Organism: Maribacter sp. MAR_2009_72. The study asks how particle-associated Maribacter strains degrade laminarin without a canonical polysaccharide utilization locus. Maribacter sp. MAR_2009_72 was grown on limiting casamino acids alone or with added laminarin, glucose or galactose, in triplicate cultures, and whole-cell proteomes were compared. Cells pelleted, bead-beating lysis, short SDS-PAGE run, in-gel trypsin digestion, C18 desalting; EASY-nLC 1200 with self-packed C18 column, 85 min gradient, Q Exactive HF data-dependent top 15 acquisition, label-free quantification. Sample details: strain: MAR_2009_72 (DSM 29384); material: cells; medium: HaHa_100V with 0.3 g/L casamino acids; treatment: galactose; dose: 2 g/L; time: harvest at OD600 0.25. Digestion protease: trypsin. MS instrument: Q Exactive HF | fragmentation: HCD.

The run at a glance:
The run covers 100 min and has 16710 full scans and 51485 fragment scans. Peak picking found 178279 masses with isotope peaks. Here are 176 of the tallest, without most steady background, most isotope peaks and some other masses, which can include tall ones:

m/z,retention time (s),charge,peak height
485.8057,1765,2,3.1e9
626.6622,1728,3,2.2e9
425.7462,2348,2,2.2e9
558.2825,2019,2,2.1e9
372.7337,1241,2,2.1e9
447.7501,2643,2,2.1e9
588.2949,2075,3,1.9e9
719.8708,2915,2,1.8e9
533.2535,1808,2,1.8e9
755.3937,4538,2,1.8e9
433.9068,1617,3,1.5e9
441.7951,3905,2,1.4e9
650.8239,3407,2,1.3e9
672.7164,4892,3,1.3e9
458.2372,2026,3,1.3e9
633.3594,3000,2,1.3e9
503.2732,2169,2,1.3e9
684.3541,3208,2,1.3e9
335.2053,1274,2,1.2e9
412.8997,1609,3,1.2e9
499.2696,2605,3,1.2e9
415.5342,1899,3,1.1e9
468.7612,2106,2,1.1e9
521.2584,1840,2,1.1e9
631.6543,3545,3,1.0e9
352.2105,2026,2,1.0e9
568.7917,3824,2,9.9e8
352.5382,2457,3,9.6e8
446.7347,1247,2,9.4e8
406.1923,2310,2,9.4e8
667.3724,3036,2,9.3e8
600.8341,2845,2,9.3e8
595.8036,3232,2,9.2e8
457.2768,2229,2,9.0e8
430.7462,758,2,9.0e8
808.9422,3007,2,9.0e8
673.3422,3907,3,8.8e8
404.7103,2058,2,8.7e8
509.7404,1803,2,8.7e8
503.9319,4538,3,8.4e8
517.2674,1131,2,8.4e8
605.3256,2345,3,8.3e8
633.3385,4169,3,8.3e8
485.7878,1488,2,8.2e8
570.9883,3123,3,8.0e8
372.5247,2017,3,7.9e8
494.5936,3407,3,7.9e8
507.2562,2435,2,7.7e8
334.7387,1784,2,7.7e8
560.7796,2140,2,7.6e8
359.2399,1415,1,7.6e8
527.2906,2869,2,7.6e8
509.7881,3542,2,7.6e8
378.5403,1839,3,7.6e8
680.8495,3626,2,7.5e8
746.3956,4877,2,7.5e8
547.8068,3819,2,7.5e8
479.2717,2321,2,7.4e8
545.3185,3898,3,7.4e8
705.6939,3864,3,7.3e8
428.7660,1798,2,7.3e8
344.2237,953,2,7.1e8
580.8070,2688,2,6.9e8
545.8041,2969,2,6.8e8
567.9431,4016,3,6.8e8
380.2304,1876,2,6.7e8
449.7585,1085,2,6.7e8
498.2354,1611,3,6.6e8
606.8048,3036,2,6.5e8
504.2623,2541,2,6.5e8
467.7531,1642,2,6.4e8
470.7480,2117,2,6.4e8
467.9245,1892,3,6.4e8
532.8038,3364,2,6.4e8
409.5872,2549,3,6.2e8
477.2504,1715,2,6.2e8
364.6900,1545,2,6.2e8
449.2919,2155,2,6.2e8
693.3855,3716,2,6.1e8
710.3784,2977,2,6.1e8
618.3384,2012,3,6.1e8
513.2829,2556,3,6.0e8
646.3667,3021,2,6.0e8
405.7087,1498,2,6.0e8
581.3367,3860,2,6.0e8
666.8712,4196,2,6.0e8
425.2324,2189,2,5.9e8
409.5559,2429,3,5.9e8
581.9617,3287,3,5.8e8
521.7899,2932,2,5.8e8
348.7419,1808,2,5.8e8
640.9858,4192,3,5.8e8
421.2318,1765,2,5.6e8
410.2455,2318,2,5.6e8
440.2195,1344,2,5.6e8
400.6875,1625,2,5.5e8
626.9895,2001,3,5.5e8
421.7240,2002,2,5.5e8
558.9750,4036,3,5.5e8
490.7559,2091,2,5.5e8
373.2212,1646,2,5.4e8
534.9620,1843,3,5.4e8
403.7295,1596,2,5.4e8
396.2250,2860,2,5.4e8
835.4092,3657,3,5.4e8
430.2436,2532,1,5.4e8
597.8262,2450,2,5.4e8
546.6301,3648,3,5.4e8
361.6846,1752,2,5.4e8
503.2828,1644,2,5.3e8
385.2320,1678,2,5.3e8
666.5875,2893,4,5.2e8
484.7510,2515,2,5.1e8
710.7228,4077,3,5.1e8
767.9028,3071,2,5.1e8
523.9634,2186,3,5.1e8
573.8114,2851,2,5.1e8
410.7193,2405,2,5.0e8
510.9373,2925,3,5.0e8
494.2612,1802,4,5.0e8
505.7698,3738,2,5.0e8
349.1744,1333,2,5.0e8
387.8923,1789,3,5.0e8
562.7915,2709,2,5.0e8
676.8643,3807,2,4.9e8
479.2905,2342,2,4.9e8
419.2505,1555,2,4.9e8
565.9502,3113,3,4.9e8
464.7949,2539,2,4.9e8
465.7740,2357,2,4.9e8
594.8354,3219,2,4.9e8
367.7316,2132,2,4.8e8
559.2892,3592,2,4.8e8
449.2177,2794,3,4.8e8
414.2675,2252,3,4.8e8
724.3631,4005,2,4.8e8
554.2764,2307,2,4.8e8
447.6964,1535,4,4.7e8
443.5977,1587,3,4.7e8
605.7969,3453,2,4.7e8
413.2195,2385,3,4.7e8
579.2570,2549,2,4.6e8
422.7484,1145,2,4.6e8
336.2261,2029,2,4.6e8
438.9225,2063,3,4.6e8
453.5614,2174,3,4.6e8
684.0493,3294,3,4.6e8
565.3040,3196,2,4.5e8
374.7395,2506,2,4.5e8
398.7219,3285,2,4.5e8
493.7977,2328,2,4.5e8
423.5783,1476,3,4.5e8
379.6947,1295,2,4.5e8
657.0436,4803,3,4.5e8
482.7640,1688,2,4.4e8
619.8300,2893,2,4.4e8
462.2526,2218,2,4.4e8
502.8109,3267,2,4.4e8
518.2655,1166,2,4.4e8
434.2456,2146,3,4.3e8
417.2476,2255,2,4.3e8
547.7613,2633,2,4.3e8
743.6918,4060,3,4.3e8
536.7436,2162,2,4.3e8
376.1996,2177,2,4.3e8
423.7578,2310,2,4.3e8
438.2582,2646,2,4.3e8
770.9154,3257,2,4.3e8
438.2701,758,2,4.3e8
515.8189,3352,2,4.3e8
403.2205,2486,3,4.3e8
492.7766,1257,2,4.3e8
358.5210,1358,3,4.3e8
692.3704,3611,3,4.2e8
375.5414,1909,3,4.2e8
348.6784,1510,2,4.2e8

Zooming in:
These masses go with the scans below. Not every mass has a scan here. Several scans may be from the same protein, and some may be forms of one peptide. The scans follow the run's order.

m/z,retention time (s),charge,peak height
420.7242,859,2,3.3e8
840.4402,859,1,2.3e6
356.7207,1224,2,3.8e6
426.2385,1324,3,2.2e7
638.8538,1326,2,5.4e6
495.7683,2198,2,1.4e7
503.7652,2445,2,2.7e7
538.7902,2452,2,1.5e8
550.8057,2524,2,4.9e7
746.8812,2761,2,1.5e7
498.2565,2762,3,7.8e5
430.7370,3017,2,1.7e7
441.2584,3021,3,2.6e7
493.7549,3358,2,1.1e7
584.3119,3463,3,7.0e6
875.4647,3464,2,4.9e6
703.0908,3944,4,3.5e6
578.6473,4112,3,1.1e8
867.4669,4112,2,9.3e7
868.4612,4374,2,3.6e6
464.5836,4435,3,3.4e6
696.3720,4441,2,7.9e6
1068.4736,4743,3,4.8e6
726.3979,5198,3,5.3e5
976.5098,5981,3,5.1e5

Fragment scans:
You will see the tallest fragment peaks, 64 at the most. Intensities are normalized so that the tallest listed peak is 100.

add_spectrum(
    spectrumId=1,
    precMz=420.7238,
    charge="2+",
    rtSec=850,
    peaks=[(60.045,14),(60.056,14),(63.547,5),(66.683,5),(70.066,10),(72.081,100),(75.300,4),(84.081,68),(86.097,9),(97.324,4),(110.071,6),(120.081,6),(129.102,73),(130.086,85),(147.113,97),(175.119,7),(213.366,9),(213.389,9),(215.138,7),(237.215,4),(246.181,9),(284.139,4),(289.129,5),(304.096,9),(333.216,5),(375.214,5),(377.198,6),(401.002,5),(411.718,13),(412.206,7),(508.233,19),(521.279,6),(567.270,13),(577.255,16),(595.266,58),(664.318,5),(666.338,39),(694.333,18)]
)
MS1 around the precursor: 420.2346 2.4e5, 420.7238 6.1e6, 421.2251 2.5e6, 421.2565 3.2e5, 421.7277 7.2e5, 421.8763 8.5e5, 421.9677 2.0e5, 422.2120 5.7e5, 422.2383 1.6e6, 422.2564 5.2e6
Candidate: RYGMSVK
Assignment confidence: confident, 99%
Annotation: V immonium = 72.081, y1 = 147.113, y1-NH3 = 130.086, y1-H2O = 129.102, K-NH3 immonium = 84.081, b5 = 595.266, y6-H2O = 666.338, b4 = 508.233, b6 = 694.333, b5-H2O = 577.255, S immonium = 60.045, a5 = 567.270, prec-H2O^2 = 411.718, y2 = 246.181, prec-NH3^2 = 412.206, y5 = 521.279, b3 = 377.198, y3 = 333.216, b5-H2O^2 = 289.129

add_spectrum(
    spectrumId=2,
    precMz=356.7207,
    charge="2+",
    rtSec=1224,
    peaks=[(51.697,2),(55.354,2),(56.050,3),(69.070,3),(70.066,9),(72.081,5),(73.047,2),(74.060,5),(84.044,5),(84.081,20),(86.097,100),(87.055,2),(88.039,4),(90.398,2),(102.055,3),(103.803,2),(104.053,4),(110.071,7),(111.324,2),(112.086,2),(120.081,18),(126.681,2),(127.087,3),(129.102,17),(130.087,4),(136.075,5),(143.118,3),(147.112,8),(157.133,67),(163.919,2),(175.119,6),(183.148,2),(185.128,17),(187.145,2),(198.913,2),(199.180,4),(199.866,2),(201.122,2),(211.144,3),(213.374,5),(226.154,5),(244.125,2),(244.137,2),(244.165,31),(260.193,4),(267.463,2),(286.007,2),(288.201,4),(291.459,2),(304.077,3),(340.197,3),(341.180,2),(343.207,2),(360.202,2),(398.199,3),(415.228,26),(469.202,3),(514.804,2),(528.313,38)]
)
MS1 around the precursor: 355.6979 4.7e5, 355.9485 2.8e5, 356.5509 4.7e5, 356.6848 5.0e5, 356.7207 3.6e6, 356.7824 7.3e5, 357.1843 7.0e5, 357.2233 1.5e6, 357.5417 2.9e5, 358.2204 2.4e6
Candidate: ALIGNPK
Assignment confidence: tentative, 55%
Annotation: L/I immonium = 86.097, a2 = 157.133, y5 = 528.313, y2 = 244.165, y4 = 415.228, K-NH3 immonium = 84.081, y1-H2O = 129.102, b2 = 185.128, P immonium = 70.066, y1 = 147.112, y2-H2O = 226.154, y1-NH3 = 130.087, y3-H2O = 340.197, y4-NH3 = 398.199, y3-NH3 = 341.180, N immonium = 87.055

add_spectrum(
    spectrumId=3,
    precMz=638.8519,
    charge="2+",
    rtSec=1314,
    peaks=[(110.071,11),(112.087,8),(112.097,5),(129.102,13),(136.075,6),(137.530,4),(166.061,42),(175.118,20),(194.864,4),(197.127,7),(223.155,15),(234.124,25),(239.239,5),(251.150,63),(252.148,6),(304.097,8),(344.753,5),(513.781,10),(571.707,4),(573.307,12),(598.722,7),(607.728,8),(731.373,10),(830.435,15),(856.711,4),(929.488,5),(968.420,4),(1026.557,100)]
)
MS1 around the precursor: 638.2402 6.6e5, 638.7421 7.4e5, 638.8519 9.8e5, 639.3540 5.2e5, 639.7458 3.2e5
Candidate: IHPVVGTATPER
Assignment confidence: fairly confident, 95%
Annotation: y10 = 1026.557, b2 = 251.150, y1 = 175.118, a2 = 223.155, y8 = 830.435, H immonium = 110.071, y7 = 731.373, y10^2 = 513.781, R-NH3 immonium = 112.087, int(PV) = 197.127

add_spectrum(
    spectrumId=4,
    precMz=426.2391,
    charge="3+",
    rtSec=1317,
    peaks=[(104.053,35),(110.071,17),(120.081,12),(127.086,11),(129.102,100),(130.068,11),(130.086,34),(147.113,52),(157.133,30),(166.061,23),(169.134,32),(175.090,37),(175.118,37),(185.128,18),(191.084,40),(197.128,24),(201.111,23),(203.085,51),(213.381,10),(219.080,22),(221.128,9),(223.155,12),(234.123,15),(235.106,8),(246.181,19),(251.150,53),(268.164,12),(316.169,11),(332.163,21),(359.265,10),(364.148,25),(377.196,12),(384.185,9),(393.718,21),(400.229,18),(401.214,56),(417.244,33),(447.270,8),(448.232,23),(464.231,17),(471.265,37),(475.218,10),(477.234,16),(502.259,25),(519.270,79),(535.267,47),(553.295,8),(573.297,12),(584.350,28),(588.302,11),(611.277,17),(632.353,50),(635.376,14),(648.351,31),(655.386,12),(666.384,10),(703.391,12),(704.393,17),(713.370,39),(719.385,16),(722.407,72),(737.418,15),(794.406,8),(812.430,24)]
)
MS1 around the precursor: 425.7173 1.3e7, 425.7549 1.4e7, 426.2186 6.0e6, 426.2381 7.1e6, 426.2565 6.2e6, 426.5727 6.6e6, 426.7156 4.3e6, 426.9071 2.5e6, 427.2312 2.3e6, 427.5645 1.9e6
Candidate: IHPVVGTATPER
Assignment confidence: fairly confident, 90%
Annotation: y3 = 401.214, b2 = 251.150, y1 = 175.118, y4 = 502.259, y8-H2O = 812.430, y3^2 = 201.111, H immonium = 110.071, y5 = 573.297, a2 = 223.155, y3-NH3 = 384.185, b4 = 447.270
Probable second peptide in the scan: MAIAAAM[Oxidation]R [z=2] - b2 = 203.085, b3 = 316.169, y4 = 464.231, y5 = 535.267, y6 = 648.351, y7 = 719.385

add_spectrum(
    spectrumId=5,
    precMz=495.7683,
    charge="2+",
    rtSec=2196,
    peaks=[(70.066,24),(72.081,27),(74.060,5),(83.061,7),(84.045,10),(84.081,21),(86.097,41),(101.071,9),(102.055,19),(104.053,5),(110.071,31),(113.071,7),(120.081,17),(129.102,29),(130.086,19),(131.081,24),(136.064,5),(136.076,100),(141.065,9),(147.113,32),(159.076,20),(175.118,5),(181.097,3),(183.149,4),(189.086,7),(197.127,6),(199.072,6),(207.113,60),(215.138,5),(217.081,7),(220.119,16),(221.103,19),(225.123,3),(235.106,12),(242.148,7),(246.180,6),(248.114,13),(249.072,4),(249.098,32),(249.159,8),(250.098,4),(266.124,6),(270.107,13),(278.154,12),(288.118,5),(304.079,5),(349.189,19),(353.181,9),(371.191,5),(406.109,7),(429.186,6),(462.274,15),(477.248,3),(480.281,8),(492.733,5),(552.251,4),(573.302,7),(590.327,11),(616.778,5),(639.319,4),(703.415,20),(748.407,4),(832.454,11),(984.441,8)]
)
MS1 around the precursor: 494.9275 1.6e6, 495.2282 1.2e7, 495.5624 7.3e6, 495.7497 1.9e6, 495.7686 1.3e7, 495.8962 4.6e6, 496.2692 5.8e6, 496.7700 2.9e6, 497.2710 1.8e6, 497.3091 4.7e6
Candidate: ASELQIAMK
Assignment confidence: confident, 99%
Annotation: L/I immonium = 86.097, y1 = 147.113, y1-H2O = 129.102, a2 = 131.081, K-NH3 immonium = 84.081, b2 = 159.076, y6 = 703.415, y1-NH3 = 130.086, E immonium = 102.055, y3 = 349.189, y4 = 462.274, b3-H2O = 270.107, y2 = 278.154, y7 = 832.454, y5 = 590.327, E-H2O immonium = 84.045, b2-H2O = 141.065, int(ELQ-H2O) = 353.181, Q immonium = 101.071, y5-NH3 = 573.302, M immonium = 104.053, b3 = 288.118, int(ELQ) = 371.191

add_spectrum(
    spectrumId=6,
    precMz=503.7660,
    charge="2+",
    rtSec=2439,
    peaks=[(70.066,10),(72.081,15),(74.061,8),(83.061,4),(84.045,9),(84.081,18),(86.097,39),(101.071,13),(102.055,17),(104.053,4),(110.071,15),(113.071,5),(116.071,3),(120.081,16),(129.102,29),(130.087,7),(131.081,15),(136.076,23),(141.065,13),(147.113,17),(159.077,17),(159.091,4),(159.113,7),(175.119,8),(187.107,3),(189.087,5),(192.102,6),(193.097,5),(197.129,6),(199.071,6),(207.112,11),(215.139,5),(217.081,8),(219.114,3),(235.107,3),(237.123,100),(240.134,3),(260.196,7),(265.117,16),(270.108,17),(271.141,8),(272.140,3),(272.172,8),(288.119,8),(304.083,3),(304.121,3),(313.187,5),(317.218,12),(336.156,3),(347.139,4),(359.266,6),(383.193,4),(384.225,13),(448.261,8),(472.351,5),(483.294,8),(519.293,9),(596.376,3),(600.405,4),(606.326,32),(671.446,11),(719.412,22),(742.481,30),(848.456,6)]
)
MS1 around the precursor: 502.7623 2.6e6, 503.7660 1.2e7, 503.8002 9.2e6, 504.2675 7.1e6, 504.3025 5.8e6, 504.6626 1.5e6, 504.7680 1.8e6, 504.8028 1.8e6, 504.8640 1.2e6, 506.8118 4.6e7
Relative to scan 5, this peptide measures about 16.00 Da heavier. The peaks in common include scan 5's b2, b3 and y1. Moved by the same mass: that scan's y5 to 606.326, y6 to 719.412, y7 to 848.456.
Candidate: ASELQIAM[Oxidation]K
Assignment confidence: fairly confident, 95%
Annotation: L/I immonium = 86.097, y5 = 606.326, y1-H2O = 129.102, y6 = 719.412, K-NH3 immonium = 84.081, b2 = 159.077, b3-H2O = 270.108, y1 = 147.113, E immonium = 102.055, a2 = 131.081, Q immonium = 101.071, b2-H2O = 141.065, E-H2O immonium = 84.045, b3 = 288.119, y1-NH3 = 130.087, y7 = 848.456, int(QIA) = 313.187, b4-H2O = 383.193, M immonium = 104.053
Probable second peptide in the scan: TYAAQLVLK [z=2] - y2 = 260.196, b2 = 265.117, b3 = 336.156, y3 = 359.266, y4 = 472.351, y5 = 600.405, y6 = 671.446, y7 = 742.481

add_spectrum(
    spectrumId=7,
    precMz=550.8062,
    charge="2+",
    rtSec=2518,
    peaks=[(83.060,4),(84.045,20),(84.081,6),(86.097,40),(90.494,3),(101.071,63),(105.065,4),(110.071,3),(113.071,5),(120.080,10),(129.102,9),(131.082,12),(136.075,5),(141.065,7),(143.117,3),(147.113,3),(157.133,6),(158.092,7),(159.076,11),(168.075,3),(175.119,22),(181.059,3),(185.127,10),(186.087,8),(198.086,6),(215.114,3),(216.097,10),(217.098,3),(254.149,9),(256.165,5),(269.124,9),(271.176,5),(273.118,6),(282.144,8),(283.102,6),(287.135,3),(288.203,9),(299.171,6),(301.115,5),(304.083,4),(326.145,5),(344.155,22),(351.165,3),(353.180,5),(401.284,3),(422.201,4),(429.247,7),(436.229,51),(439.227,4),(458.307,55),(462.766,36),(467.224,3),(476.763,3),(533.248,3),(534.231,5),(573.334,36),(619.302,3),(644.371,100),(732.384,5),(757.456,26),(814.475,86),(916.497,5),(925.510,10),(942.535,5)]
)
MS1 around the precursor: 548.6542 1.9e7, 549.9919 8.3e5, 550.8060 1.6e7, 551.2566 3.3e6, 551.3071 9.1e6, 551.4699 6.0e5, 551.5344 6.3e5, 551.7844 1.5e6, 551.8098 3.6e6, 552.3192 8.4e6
Candidate: ASQGIADGLIR
Assignment confidence: confident, 99%
Annotation: y6 = 644.371, y8 = 814.475, Q immonium = 101.071, y4 = 458.307, L/I immonium = 86.097, y9-H2O^2 = 462.766, y5 = 573.334, y7 = 757.456, b4 = 344.155, y1 = 175.119, Q-NH3 immonium = 84.045, a2 = 131.082, b2 = 159.076, y9-NH3 = 925.510, int(SQ) = 216.097, int(IA) = 185.127, b3-H2O = 269.124, y2 = 288.203, int(QG) = 186.087, b2-H2O = 141.065, y1-NH3 = 158.092, int(IA-CO) = 157.133, int(SQG) = 273.118, int(SQ-H2O) = 198.086, int(QGI) = 299.171, b4-H2O = 326.145, y9 = 942.535, y2-NH3 = 271.176, b5-H2O = 439.227, b3 = 287.135, y3 = 401.284

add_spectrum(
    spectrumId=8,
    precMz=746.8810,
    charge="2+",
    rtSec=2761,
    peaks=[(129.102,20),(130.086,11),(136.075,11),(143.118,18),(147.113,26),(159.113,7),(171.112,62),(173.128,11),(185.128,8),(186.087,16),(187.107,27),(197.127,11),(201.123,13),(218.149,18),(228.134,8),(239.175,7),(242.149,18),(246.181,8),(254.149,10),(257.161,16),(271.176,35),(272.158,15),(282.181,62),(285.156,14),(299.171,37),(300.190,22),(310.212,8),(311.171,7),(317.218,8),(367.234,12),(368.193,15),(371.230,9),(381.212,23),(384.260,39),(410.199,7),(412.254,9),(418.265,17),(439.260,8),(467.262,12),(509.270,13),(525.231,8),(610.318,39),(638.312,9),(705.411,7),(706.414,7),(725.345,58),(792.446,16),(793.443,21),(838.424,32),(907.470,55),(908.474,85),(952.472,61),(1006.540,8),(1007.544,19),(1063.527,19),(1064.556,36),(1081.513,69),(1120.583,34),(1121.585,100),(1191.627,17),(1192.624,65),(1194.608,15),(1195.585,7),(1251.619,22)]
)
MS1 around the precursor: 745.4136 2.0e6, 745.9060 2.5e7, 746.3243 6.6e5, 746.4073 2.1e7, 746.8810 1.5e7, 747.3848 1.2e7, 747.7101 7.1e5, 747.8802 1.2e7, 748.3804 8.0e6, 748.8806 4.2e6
Candidate: LGAGLENIDTQYAK
Assignment confidence: fairly confident, 90%
Annotation: y9 = 1081.513, b2 = 171.112, y8 = 952.472, y6 = 725.345, y5 = 610.318, a5 = 384.260, b4 = 299.171, a4 = 271.176, y7 = 838.424, y1 = 147.113, y3 = 381.212, y11 = 1251.619, y1-H2O = 129.102, y2 = 218.149, b3 = 242.149, a2 = 143.118, int(GAG) = 186.087, y2-NH3 = 201.123, y4 = 509.270, y1-NH3 = 130.086, Y immonium = 136.075, b5 = 412.254, b7-NH3 = 638.312

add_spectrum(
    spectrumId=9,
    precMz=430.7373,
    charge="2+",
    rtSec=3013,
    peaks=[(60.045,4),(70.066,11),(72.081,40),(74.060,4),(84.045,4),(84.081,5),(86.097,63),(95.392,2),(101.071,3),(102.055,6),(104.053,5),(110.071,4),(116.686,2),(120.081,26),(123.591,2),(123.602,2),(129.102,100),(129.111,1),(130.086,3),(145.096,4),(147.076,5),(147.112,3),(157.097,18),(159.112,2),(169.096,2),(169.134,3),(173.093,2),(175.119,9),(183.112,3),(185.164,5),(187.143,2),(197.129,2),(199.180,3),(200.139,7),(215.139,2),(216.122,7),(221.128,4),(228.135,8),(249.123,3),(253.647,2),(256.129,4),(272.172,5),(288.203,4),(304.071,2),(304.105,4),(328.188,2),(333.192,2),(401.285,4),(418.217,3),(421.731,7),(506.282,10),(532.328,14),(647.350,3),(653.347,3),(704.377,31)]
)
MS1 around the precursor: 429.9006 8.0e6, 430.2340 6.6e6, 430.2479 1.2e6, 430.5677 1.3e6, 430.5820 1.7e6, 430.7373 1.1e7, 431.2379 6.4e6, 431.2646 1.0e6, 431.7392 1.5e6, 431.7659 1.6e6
Candidate: GVGDMLLR
Assignment confidence: confident, 99%
Annotation: a2 = 129.102, L/I immonium = 86.097, V immonium = 72.081, y6 = 704.377, b2 = 157.097, y4 = 532.328, y1 = 175.119, prec-H2O^2 = 421.731, M immonium = 104.053, y2 = 288.203, y3 = 401.285, y5 = 647.350

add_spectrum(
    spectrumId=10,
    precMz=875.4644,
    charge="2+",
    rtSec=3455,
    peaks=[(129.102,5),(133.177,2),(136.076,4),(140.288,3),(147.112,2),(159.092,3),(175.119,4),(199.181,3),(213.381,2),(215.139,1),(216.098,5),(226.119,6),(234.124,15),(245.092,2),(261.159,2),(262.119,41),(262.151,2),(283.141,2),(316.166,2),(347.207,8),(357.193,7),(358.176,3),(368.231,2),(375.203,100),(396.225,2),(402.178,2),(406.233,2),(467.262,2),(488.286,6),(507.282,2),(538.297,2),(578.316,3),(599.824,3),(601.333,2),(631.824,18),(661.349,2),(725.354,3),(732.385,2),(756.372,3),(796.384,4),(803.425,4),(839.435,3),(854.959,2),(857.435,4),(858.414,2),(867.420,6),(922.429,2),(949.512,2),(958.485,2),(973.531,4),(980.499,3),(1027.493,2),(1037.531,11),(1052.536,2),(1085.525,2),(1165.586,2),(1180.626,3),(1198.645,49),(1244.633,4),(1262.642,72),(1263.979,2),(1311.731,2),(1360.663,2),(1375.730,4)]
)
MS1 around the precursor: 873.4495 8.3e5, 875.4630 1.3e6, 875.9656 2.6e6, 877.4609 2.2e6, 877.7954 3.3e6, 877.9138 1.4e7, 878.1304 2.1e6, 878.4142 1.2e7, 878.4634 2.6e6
Candidate: NFLIPQGLAAM[Oxidation]ATTSAK
Assignment confidence: confident, 99%
Annotation: b3 = 375.203, y13 = 1262.642, y13-CH4SO = 1198.645, b2 = 262.119, y13^2 = 631.824, a2 = 234.124, y11 = 1037.531, a3 = 347.207, b3-H2O = 357.193, b4 = 488.286, int(PQ) = 226.119, y9 = 867.420, y1-H2O = 129.102, y11-CH4SO = 973.531, y8 = 796.384, y13-H2O = 1244.633, y9-CH4SO = 803.425, y14 = 1375.730, b3-NH3 = 358.176, y7 = 725.354, y13-CH4SO^2 = 599.824, y6 = 578.316, y10 = 980.499, int(IPQG) = 396.225, y4 = 406.233, int(PQG) = 283.141, int(PQGLA) = 467.262, y7-CH4SO = 661.349, y14-CH4SO = 1311.731, y8-CH4SO = 732.385, y12 = 1165.586, y1 = 147.112, y5 = 507.282, int(PQGLAA) = 538.297, int(FL) = 261.159, b2-NH3 = 245.092

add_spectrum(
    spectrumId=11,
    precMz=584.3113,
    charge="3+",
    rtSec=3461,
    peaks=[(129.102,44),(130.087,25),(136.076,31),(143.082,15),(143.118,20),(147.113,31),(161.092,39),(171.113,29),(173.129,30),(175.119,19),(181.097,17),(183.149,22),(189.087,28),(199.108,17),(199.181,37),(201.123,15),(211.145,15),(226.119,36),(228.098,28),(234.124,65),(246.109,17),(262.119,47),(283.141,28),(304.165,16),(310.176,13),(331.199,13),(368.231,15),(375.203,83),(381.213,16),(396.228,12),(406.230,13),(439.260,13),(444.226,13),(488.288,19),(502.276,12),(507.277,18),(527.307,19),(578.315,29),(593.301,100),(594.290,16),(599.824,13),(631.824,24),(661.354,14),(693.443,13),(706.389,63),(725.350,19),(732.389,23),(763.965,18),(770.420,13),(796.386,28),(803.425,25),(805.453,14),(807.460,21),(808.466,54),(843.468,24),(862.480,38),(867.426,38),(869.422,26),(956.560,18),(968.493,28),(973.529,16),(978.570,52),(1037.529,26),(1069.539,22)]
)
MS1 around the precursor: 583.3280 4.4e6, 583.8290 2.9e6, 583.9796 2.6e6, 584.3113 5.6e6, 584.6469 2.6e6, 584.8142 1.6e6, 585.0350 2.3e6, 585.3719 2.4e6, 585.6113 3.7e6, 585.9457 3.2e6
Candidate: NFLIPQGLAAM[Oxidation]ATTSAK via the M+1 peak
Assignment confidence: confident, 99%
Annotation: b3 = 375.203, a2 = 234.124, b2 = 262.119, y1-H2O = 129.102, y9 = 867.426, y1 = 147.113, y6 = 578.315, y8 = 796.386, int(PQG) = 283.141, y11 = 1037.529, y1-NH3 = 130.087, y9-CH4SO = 803.425, y13^2 = 631.824, y8-CH4SO = 732.389, y7 = 725.350, b4 = 488.288, y5 = 507.277, y11-CH4SO = 973.529, y2-NH3 = 201.123, y7-CH4SO = 661.354, y13-CH4SO^2 = 599.824, y4 = 406.230, b7 = 770.420

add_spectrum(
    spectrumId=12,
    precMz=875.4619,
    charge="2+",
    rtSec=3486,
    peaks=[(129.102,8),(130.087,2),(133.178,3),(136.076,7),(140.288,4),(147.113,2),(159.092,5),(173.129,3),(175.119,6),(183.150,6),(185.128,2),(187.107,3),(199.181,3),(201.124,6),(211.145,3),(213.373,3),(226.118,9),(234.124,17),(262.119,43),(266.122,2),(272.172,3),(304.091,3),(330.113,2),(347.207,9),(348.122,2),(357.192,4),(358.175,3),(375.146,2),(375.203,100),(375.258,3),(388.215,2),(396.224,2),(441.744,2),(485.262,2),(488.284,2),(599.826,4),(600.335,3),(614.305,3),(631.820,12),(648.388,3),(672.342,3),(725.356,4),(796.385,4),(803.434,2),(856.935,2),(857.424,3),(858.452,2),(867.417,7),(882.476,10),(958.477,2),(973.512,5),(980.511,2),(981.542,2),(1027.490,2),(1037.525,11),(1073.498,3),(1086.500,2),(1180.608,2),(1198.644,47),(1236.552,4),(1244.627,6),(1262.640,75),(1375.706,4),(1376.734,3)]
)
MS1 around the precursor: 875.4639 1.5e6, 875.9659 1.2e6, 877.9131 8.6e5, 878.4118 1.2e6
The same precursor as scan 10. The peaks in common include that scan's y7, y8, y9, y10, y11, y13, y13^2 and y14.
Candidate: NFLIPQGLAAM[Oxidation]ATTSAK
Assignment confidence: confident, 99%
Annotation: b3 = 375.203, y13 = 1262.640, y13-CH4SO = 1198.644, b2 = 262.119, a2 = 234.124, y13^2 = 631.820, y11 = 1037.525, a3 = 347.207, int(PQ) = 226.118, y1-H2O = 129.102, y9 = 867.417, y2-NH3 = 201.124, int(IP-CO) = 183.150, y13-H2O = 1244.627, b3-H2O = 357.192, y8 = 796.385, y13-CH4SO^2 = 599.826, y7 = 725.356, y14 = 1375.706, int(IP) = 211.145, b3-NH3 = 358.175, y1 = 147.113, y1-NH3 = 130.087, b4 = 488.284, int(LA) = 185.128, y4-H2O = 388.215, int(IPQG) = 396.224, y10 = 980.511

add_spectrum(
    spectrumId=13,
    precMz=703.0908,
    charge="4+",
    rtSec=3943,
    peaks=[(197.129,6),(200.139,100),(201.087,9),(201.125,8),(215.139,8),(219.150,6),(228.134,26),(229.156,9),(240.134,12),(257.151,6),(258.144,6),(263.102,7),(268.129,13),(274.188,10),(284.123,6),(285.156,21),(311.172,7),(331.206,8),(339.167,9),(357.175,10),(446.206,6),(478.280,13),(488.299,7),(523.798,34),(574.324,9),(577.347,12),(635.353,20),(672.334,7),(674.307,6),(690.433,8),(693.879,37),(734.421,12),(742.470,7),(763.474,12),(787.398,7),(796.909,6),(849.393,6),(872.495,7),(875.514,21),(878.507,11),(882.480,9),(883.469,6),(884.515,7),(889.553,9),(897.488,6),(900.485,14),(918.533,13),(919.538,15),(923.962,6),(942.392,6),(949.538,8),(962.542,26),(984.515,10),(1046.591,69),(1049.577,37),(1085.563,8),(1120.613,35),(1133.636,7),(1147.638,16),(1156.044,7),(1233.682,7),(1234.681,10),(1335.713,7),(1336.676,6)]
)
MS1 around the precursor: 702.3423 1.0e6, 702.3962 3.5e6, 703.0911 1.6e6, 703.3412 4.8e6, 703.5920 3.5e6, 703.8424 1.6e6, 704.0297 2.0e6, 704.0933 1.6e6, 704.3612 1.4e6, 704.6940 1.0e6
Candidate: NIEAAGYEDGKYYGMTPADFKDLLK
Assignment confidence: fairly confident, 90%
Annotation: a2 = 200.139, y9 = 1046.591, y9^2 = 523.798, b2 = 228.134, y10 = 1147.638, y6 = 763.474, y7 = 878.507, b3 = 357.175, y10^2 = 574.324, b3-H2O = 339.167, y8 = 949.538, y12 = 1335.713, y20^2 = 1156.044, int(PAD) = 284.123, y16^2 = 923.962
Probable second peptide in the scan: QGVASSGQIVFGVR [z=2] - y2 = 274.188, b3 = 285.156, y4 = 478.280, y5 = 577.347, y6 = 690.433, y8 = 875.514, y9 = 962.542, y10 = 1049.577, y11 = 1120.613

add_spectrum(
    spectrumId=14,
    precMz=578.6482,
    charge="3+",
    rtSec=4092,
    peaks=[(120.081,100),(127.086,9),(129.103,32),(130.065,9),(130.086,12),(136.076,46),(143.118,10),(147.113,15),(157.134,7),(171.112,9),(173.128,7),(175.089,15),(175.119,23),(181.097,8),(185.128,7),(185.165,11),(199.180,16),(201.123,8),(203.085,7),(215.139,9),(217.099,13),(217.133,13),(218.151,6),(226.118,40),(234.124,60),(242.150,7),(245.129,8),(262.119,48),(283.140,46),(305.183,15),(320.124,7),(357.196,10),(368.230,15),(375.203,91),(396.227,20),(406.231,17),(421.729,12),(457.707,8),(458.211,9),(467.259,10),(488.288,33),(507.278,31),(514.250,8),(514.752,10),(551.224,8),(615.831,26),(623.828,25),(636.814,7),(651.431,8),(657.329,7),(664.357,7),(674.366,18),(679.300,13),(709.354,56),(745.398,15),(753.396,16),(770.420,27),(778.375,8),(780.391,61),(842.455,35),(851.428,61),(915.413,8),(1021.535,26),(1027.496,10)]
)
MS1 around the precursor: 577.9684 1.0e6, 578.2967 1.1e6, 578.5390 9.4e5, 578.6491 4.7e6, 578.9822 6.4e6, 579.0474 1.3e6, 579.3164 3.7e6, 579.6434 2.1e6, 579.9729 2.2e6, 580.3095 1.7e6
Against scan 12, the neutral mass is about 15.99 Da lighter. Recurring here: scan 12's b2, b3, b4 and y1. Shifted by that mass, divided by the ion's charge: that scan's y7 to 709.354, y8 to 780.391, y9 to 851.428, y11 to 1021.535, y13^2 to 623.828.
Candidate: NFLIPQGLAAMATTSAK
Assignment confidence: confident, 99%
Annotation: F immonium = 120.081, b3 = 375.203, y9 = 851.428, y8 = 780.391, a2 = 234.124, y7 = 709.354, b2 = 262.119, int(PQG) = 283.140, int(PQ) = 226.118, b4 = 488.288, y1-H2O = 129.103, y5 = 507.278, b7 = 770.420, y11 = 1021.535, y13^2 = 623.828, int(IPQG) = 396.227, y4 = 406.231, b7-NH3 = 753.396, y1 = 147.113, y3 = 305.183, int(AM-CO) = 175.089, y1-NH3 = 130.086, int(PQGLA) = 467.259, b3-H2O = 357.196, int(GL-CO) = 143.118, int(GL) = 171.112, y2-NH3 = 201.123, int(AM) = 203.085, int(LA) = 185.128, int(GLA) = 242.150, int(LA-CO) = 157.134, y2 = 218.151

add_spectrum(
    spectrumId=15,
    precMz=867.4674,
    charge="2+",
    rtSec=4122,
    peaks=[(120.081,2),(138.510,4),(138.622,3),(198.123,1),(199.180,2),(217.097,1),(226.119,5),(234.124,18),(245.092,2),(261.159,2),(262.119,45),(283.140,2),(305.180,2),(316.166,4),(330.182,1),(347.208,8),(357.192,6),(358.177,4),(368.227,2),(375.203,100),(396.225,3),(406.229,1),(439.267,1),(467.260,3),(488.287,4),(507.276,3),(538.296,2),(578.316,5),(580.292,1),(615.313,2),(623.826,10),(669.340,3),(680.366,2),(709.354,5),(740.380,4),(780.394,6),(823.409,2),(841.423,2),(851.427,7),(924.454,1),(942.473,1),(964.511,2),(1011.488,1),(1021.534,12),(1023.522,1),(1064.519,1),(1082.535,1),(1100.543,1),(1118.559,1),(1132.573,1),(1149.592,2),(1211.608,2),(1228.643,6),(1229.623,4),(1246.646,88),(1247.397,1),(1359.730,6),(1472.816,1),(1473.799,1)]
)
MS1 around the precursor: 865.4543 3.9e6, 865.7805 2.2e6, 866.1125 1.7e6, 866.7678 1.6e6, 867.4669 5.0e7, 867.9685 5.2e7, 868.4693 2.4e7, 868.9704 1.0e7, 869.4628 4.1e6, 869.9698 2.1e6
The same neutral mass as scan 14, in a different charge state and at about the same time. The peaks in common include that scan's y3, y4, y5, y7, y8, y9, y11 and y13^2.
Candidate: NFLIPQGLAAMATTSAK
Assignment confidence: confident, 99%
Annotation: b3 = 375.203, y13 = 1246.646, b2 = 262.119, a2 = 234.124, y11 = 1021.534, y13^2 = 623.826, a3 = 347.208, y9 = 851.427, y14 = 1359.730, y8 = 780.394, b3-H2O = 357.192, y13-H2O = 1228.643, y7 = 709.354, int(PQ) = 226.119, y6 = 578.316, b3-NH3 = 358.177, b4 = 488.287, y13-NH3 = 1229.623, int(IPQG) = 396.225, y5 = 507.276, int(PQGLA) = 467.260, F immonium = 120.081, int(PQGLAA) = 538.296, int(PQG) = 283.140, y12 = 1149.592, y10 = 964.511, y14^2 = 680.366, int(FL) = 261.159, b2-NH3 = 245.092, y13-NH3^2 = 615.313, y3 = 305.180, y15 = 1472.816, y4 = 406.229, y12-NH3 = 1132.573, int(PQ-CO) = 198.123

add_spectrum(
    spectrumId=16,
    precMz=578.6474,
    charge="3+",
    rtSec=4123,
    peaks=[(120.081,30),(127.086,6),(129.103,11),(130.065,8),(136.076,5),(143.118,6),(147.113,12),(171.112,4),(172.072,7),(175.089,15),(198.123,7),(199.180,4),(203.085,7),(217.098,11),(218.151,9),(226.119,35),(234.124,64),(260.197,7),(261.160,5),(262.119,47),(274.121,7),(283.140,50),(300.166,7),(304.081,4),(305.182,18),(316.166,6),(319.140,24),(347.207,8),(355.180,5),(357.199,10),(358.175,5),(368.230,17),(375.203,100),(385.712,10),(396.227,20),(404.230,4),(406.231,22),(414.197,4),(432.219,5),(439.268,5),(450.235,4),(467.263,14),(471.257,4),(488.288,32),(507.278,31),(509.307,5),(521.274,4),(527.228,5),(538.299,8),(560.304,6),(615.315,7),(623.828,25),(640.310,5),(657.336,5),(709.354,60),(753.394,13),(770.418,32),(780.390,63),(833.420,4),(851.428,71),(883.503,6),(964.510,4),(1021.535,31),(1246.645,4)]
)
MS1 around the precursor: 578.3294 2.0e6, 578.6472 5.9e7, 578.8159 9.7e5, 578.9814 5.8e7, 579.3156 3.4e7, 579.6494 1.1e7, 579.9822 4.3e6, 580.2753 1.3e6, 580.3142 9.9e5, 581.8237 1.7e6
Same neutral mass as scan 15, at another charge and at about the same time. Recurring here: scan 15's y5, y7, y8, y9, y10, y11, y13 and y13^2.
Candidate: NFLIPQGLAAMATTSAK
Assignment confidence: confident, 99%
Annotation: b3 = 375.203, y9 = 851.428, a2 = 234.124, y8 = 780.390, y7 = 709.354, int(PQG) = 283.140, b2 = 262.119, int(PQ) = 226.119, b4 = 488.288, b7 = 770.418, y11 = 1021.535, y5 = 507.278, F immonium = 120.081, y13^2 = 623.828, y4 = 406.231, int(IPQG) = 396.227, y3 = 305.182, int(AM-CO) = 175.089, int(PQGLA) = 467.263, b7-NH3 = 753.394, y1 = 147.113, y1-H2O = 129.103, y2 = 218.151, int(PQGLAA) = 538.299, a3 = 347.207, int(AM) = 203.085, y13-NH3^2 = 615.315, int(PQ-CO) = 198.123, int(AAM) = 274.121, y6-H2O = 560.304, int(GL-CO) = 143.118, b8 = 883.503, b3-NH3 = 358.175, int(FL) = 261.160, y7^2 = 355.180, y10 = 964.510, int(GL) = 171.112, y13 = 1246.645, b4-NH3 = 471.257, y9-H2O = 833.420

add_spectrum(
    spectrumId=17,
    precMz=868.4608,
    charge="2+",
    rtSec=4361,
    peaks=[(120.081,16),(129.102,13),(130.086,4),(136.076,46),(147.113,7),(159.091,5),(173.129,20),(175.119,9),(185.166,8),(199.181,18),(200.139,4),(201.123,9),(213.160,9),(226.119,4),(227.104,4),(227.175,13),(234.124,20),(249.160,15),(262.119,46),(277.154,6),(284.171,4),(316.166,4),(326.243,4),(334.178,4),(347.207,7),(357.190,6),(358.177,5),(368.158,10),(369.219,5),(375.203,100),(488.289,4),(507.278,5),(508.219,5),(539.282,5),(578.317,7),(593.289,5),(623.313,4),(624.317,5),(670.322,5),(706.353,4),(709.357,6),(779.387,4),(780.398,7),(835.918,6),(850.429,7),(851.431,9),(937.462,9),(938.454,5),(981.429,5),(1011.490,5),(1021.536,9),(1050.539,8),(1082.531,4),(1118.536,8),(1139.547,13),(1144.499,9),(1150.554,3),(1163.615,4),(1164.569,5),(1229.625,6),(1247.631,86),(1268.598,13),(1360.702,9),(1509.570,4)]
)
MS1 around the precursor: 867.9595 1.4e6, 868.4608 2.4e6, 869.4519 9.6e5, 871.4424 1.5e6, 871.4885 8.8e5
Candidate: NFLIPQ[Deamidated]GLAAMATTSAK via the M+1 peak
Assignment confidence: fairly confident, 90%
Annotation: b3 = 375.203, y13 = 1247.631, b2 = 262.119, a2 = 234.124, int(LI-CO) = 199.181, F immonium = 120.081, y1-H2O = 129.102, int(LI) = 227.175, y9 = 851.431, y2-NH3 = 201.123, y11 = 1021.536, y14 = 1360.702, y8 = 780.398, y6 = 578.317, a3 = 347.207, y1 = 147.113, b3-H2O = 357.190, y13-H2O = 1229.625, y7 = 709.357, b3-NH3 = 358.177, y13^2 = 624.317, y5 = 507.278, int(PQ[Deamidated]GLAA) = 539.282, b4 = 488.289, y2-H2O = 200.139, y1-NH3 = 130.086, int(PQ[Deamidated]) = 227.104

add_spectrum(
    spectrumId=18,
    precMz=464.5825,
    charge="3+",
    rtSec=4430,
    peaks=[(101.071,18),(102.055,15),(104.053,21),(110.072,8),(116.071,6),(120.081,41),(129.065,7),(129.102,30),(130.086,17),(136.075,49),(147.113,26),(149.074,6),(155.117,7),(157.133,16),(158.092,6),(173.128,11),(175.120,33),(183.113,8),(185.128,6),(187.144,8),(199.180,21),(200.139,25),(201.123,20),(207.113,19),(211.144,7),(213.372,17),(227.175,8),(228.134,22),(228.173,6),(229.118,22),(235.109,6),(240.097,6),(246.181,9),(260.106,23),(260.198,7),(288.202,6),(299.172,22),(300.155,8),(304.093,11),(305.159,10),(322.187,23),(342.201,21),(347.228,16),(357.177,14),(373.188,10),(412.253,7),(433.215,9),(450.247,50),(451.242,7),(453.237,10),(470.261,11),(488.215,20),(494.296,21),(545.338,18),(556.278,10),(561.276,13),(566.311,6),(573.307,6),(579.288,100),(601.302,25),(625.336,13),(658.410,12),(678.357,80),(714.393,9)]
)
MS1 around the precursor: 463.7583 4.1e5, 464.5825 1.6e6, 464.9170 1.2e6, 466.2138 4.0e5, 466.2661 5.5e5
Candidate: MQLDLLVEQFR
Assignment confidence: confident, 99%
Annotation: y4 = 579.288, y5 = 678.357, y3 = 450.247, F immonium = 120.081, y1 = 175.120, b5 = 601.302, y2 = 322.187, b2 = 260.106, int(LD) = 229.118, int(LDL) = 342.201, M immonium = 104.053, int(LL-CO) = 199.180, b4 = 488.215, int(LD-CO) = 201.123, Q immonium = 101.071, E immonium = 102.055, int(QLD) = 357.177, y4-H2O = 561.276, int(QLDL) = 470.261, b3 = 373.188, y2-NH3 = 305.159, y3-NH3 = 433.215, b6 = 714.393, int(LL) = 227.175, y1-NH3 = 158.092, a5 = 573.307

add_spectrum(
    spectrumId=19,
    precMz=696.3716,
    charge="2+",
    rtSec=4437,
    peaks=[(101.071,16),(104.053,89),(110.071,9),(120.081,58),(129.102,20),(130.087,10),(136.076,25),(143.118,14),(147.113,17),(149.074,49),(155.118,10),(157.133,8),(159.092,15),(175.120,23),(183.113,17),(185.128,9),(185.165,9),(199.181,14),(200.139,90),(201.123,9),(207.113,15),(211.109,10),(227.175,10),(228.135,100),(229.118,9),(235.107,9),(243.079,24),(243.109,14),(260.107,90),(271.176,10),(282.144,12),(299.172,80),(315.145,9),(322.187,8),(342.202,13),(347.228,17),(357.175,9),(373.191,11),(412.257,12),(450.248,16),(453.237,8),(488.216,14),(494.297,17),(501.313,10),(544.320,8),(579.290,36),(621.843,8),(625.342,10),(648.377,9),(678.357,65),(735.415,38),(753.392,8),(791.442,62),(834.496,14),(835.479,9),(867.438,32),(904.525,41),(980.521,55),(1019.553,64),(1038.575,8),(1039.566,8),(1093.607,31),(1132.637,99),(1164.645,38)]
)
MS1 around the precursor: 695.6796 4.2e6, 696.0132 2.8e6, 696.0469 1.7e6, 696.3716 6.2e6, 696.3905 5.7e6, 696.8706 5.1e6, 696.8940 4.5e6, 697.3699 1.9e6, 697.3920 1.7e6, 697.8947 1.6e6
Same neutral mass as scan 18, in a different charge state and at about the same time. Shared peaks include scan 18's b2, b3, b4, y1, y2, y3, y4 and y5.
Candidate: MQLDLLVEQFR
Assignment confidence: confident, 99%
Annotation: y9 = 1132.637, b2 = 260.107, M immonium = 104.053, y5 = 678.357, y8 = 1019.553, y6 = 791.442, F immonium = 120.081, y7 = 904.525, y4 = 579.290, b2-NH3 = 243.079, y1 = 175.120, Q immonium = 101.071, y3 = 450.248, int(LL-CO) = 199.181, b4 = 488.216, int(LDL) = 342.202, b3 = 373.191, int(LL) = 227.175, int(QLD) = 357.175, int(LD-CO) = 201.123, int(LD) = 229.118, y10-H2O^2 = 621.843, y2 = 322.187

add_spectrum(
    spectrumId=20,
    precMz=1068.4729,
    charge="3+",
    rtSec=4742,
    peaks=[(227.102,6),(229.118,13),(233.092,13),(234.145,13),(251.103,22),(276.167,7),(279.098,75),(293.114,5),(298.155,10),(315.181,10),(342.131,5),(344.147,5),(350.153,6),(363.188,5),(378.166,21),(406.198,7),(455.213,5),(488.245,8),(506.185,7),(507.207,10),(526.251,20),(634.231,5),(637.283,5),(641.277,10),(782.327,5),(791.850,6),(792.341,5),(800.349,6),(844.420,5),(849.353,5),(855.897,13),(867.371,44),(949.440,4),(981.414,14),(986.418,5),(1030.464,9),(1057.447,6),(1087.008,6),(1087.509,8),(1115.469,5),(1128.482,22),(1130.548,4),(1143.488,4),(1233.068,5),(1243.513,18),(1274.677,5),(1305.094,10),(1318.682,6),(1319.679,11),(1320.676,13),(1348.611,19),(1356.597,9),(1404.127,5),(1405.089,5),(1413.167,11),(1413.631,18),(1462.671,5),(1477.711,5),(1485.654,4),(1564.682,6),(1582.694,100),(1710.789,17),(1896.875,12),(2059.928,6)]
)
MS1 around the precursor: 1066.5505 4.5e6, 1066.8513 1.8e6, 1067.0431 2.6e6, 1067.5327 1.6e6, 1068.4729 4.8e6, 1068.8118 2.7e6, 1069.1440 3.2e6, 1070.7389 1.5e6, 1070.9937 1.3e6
Candidate: YDVESGSYELYWKPEIDFNPEDYESK via the M+1 peak
Assignment confidence: confident, 99%
Annotation: y13 = 1582.694, b2 = 279.098, y7 = 867.371, y9 = 1128.482, a2 = 251.103, b3 = 378.166, y4 = 526.251, y22^2 = 1348.611, y10 = 1243.513, y14 = 1710.789, y8 = 981.414, y2 = 234.145, int(VE) = 229.118, y14^2 = 855.897, y15 = 1896.875, int(WK) = 315.181, y5 = 641.277, y21^2 = 1305.094, b4 = 507.207, y11 = 1356.597, y16^2 = 1030.464, y17^2 iso1 = 1087.509, int(YEL) = 406.198, int(YW) = 350.153, y16 = 2059.928, int(PE) = 227.102, y17^2 = 1087.008, y13^2 = 791.850, y13-H2O = 1564.682, int(PED) = 342.131, y23-H2O^2 = 1404.127, int(DVE) = 344.147, y3 = 363.188, int(YE) = 293.114, int(PEID) = 455.213, y19^2 = 1233.068, y24^2 = 1462.671, y7-H2O = 849.353, b10 = 1143.488, y12 = 1485.654

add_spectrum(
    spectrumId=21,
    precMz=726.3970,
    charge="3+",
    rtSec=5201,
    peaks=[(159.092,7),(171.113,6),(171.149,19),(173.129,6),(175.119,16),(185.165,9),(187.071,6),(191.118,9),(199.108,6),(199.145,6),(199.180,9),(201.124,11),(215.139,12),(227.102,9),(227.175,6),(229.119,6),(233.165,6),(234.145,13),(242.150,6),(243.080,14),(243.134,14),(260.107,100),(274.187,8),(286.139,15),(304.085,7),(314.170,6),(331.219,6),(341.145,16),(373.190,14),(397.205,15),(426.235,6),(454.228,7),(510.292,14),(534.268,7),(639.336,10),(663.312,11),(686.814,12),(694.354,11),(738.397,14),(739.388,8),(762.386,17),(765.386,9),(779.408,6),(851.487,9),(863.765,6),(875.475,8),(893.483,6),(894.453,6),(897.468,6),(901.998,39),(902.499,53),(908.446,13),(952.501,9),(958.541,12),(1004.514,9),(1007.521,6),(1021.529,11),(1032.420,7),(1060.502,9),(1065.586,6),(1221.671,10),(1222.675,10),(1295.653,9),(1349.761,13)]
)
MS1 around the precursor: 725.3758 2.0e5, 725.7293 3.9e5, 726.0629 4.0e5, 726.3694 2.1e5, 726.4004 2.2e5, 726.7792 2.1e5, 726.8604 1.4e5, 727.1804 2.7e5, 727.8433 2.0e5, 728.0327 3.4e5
Candidate: unidentified

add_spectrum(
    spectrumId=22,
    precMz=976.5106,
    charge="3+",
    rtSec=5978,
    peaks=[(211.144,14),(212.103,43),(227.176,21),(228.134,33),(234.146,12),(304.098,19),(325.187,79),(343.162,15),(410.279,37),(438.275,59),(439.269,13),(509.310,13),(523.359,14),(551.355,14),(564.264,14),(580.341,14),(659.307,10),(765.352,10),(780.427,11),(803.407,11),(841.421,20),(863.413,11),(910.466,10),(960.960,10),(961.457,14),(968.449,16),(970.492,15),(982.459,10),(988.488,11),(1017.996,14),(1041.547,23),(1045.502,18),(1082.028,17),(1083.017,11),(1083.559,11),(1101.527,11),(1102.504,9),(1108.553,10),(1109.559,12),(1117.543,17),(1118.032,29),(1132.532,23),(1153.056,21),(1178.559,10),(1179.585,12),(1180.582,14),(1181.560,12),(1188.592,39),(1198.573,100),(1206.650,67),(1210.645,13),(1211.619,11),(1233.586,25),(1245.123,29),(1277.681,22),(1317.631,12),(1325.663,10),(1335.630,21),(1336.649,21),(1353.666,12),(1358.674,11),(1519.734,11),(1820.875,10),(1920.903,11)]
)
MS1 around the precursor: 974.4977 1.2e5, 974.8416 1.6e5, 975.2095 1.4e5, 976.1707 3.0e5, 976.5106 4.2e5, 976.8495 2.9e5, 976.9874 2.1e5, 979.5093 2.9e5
Candidate: unknown

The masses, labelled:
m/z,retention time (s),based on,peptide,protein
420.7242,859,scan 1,RYGMSVK,-
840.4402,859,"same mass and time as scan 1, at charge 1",RYGMSVK,-
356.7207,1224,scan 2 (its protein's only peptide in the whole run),ALIGNPK (uncertain),"Uncharacterized protein (A0A223V6L9), if the peptide is right (rests on one peptide)"
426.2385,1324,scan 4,IHPVVGTATPER,-
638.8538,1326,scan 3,IHPVVGTATPER,-
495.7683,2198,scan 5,ASELQIAMK,-
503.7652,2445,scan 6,ASELQIAM[Oxidation]K,-
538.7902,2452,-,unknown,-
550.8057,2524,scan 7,ASQGIADGLIR,-
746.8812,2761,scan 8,LGAGLENIDTQYAK,-
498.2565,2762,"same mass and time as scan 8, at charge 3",LGAGLENIDTQYAK,-
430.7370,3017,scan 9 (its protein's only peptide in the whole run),GVGDMLLR,FG-GAP repeat-containing protein (A0A1H4K2R1) (rests on one peptide)
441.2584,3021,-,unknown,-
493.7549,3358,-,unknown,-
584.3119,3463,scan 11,NFLIPQGLAAM[Oxidation]ATTSAK via the M+1 peak,-
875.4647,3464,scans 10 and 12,NFLIPQGLAAM[Oxidation]ATTSAK,-
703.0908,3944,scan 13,NIEAAGYEDGKYYGMTPADFKDLLK,-
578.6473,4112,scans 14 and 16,NFLIPQGLAAMATTSAK,-
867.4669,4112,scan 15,NFLIPQGLAAMATTSAK,-
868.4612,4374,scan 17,NFLIPQ[Deamidated]GLAAMATTSAK via the M+1 peak,-
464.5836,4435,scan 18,MQLDLLVEQFR,-
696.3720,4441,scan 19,MQLDLLVEQFR,-
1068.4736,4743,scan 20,YDVESGSYELYWKPEIDFNPEDYESK via the M+1 peak,-
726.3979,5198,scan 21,unknown,-
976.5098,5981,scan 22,unknown,-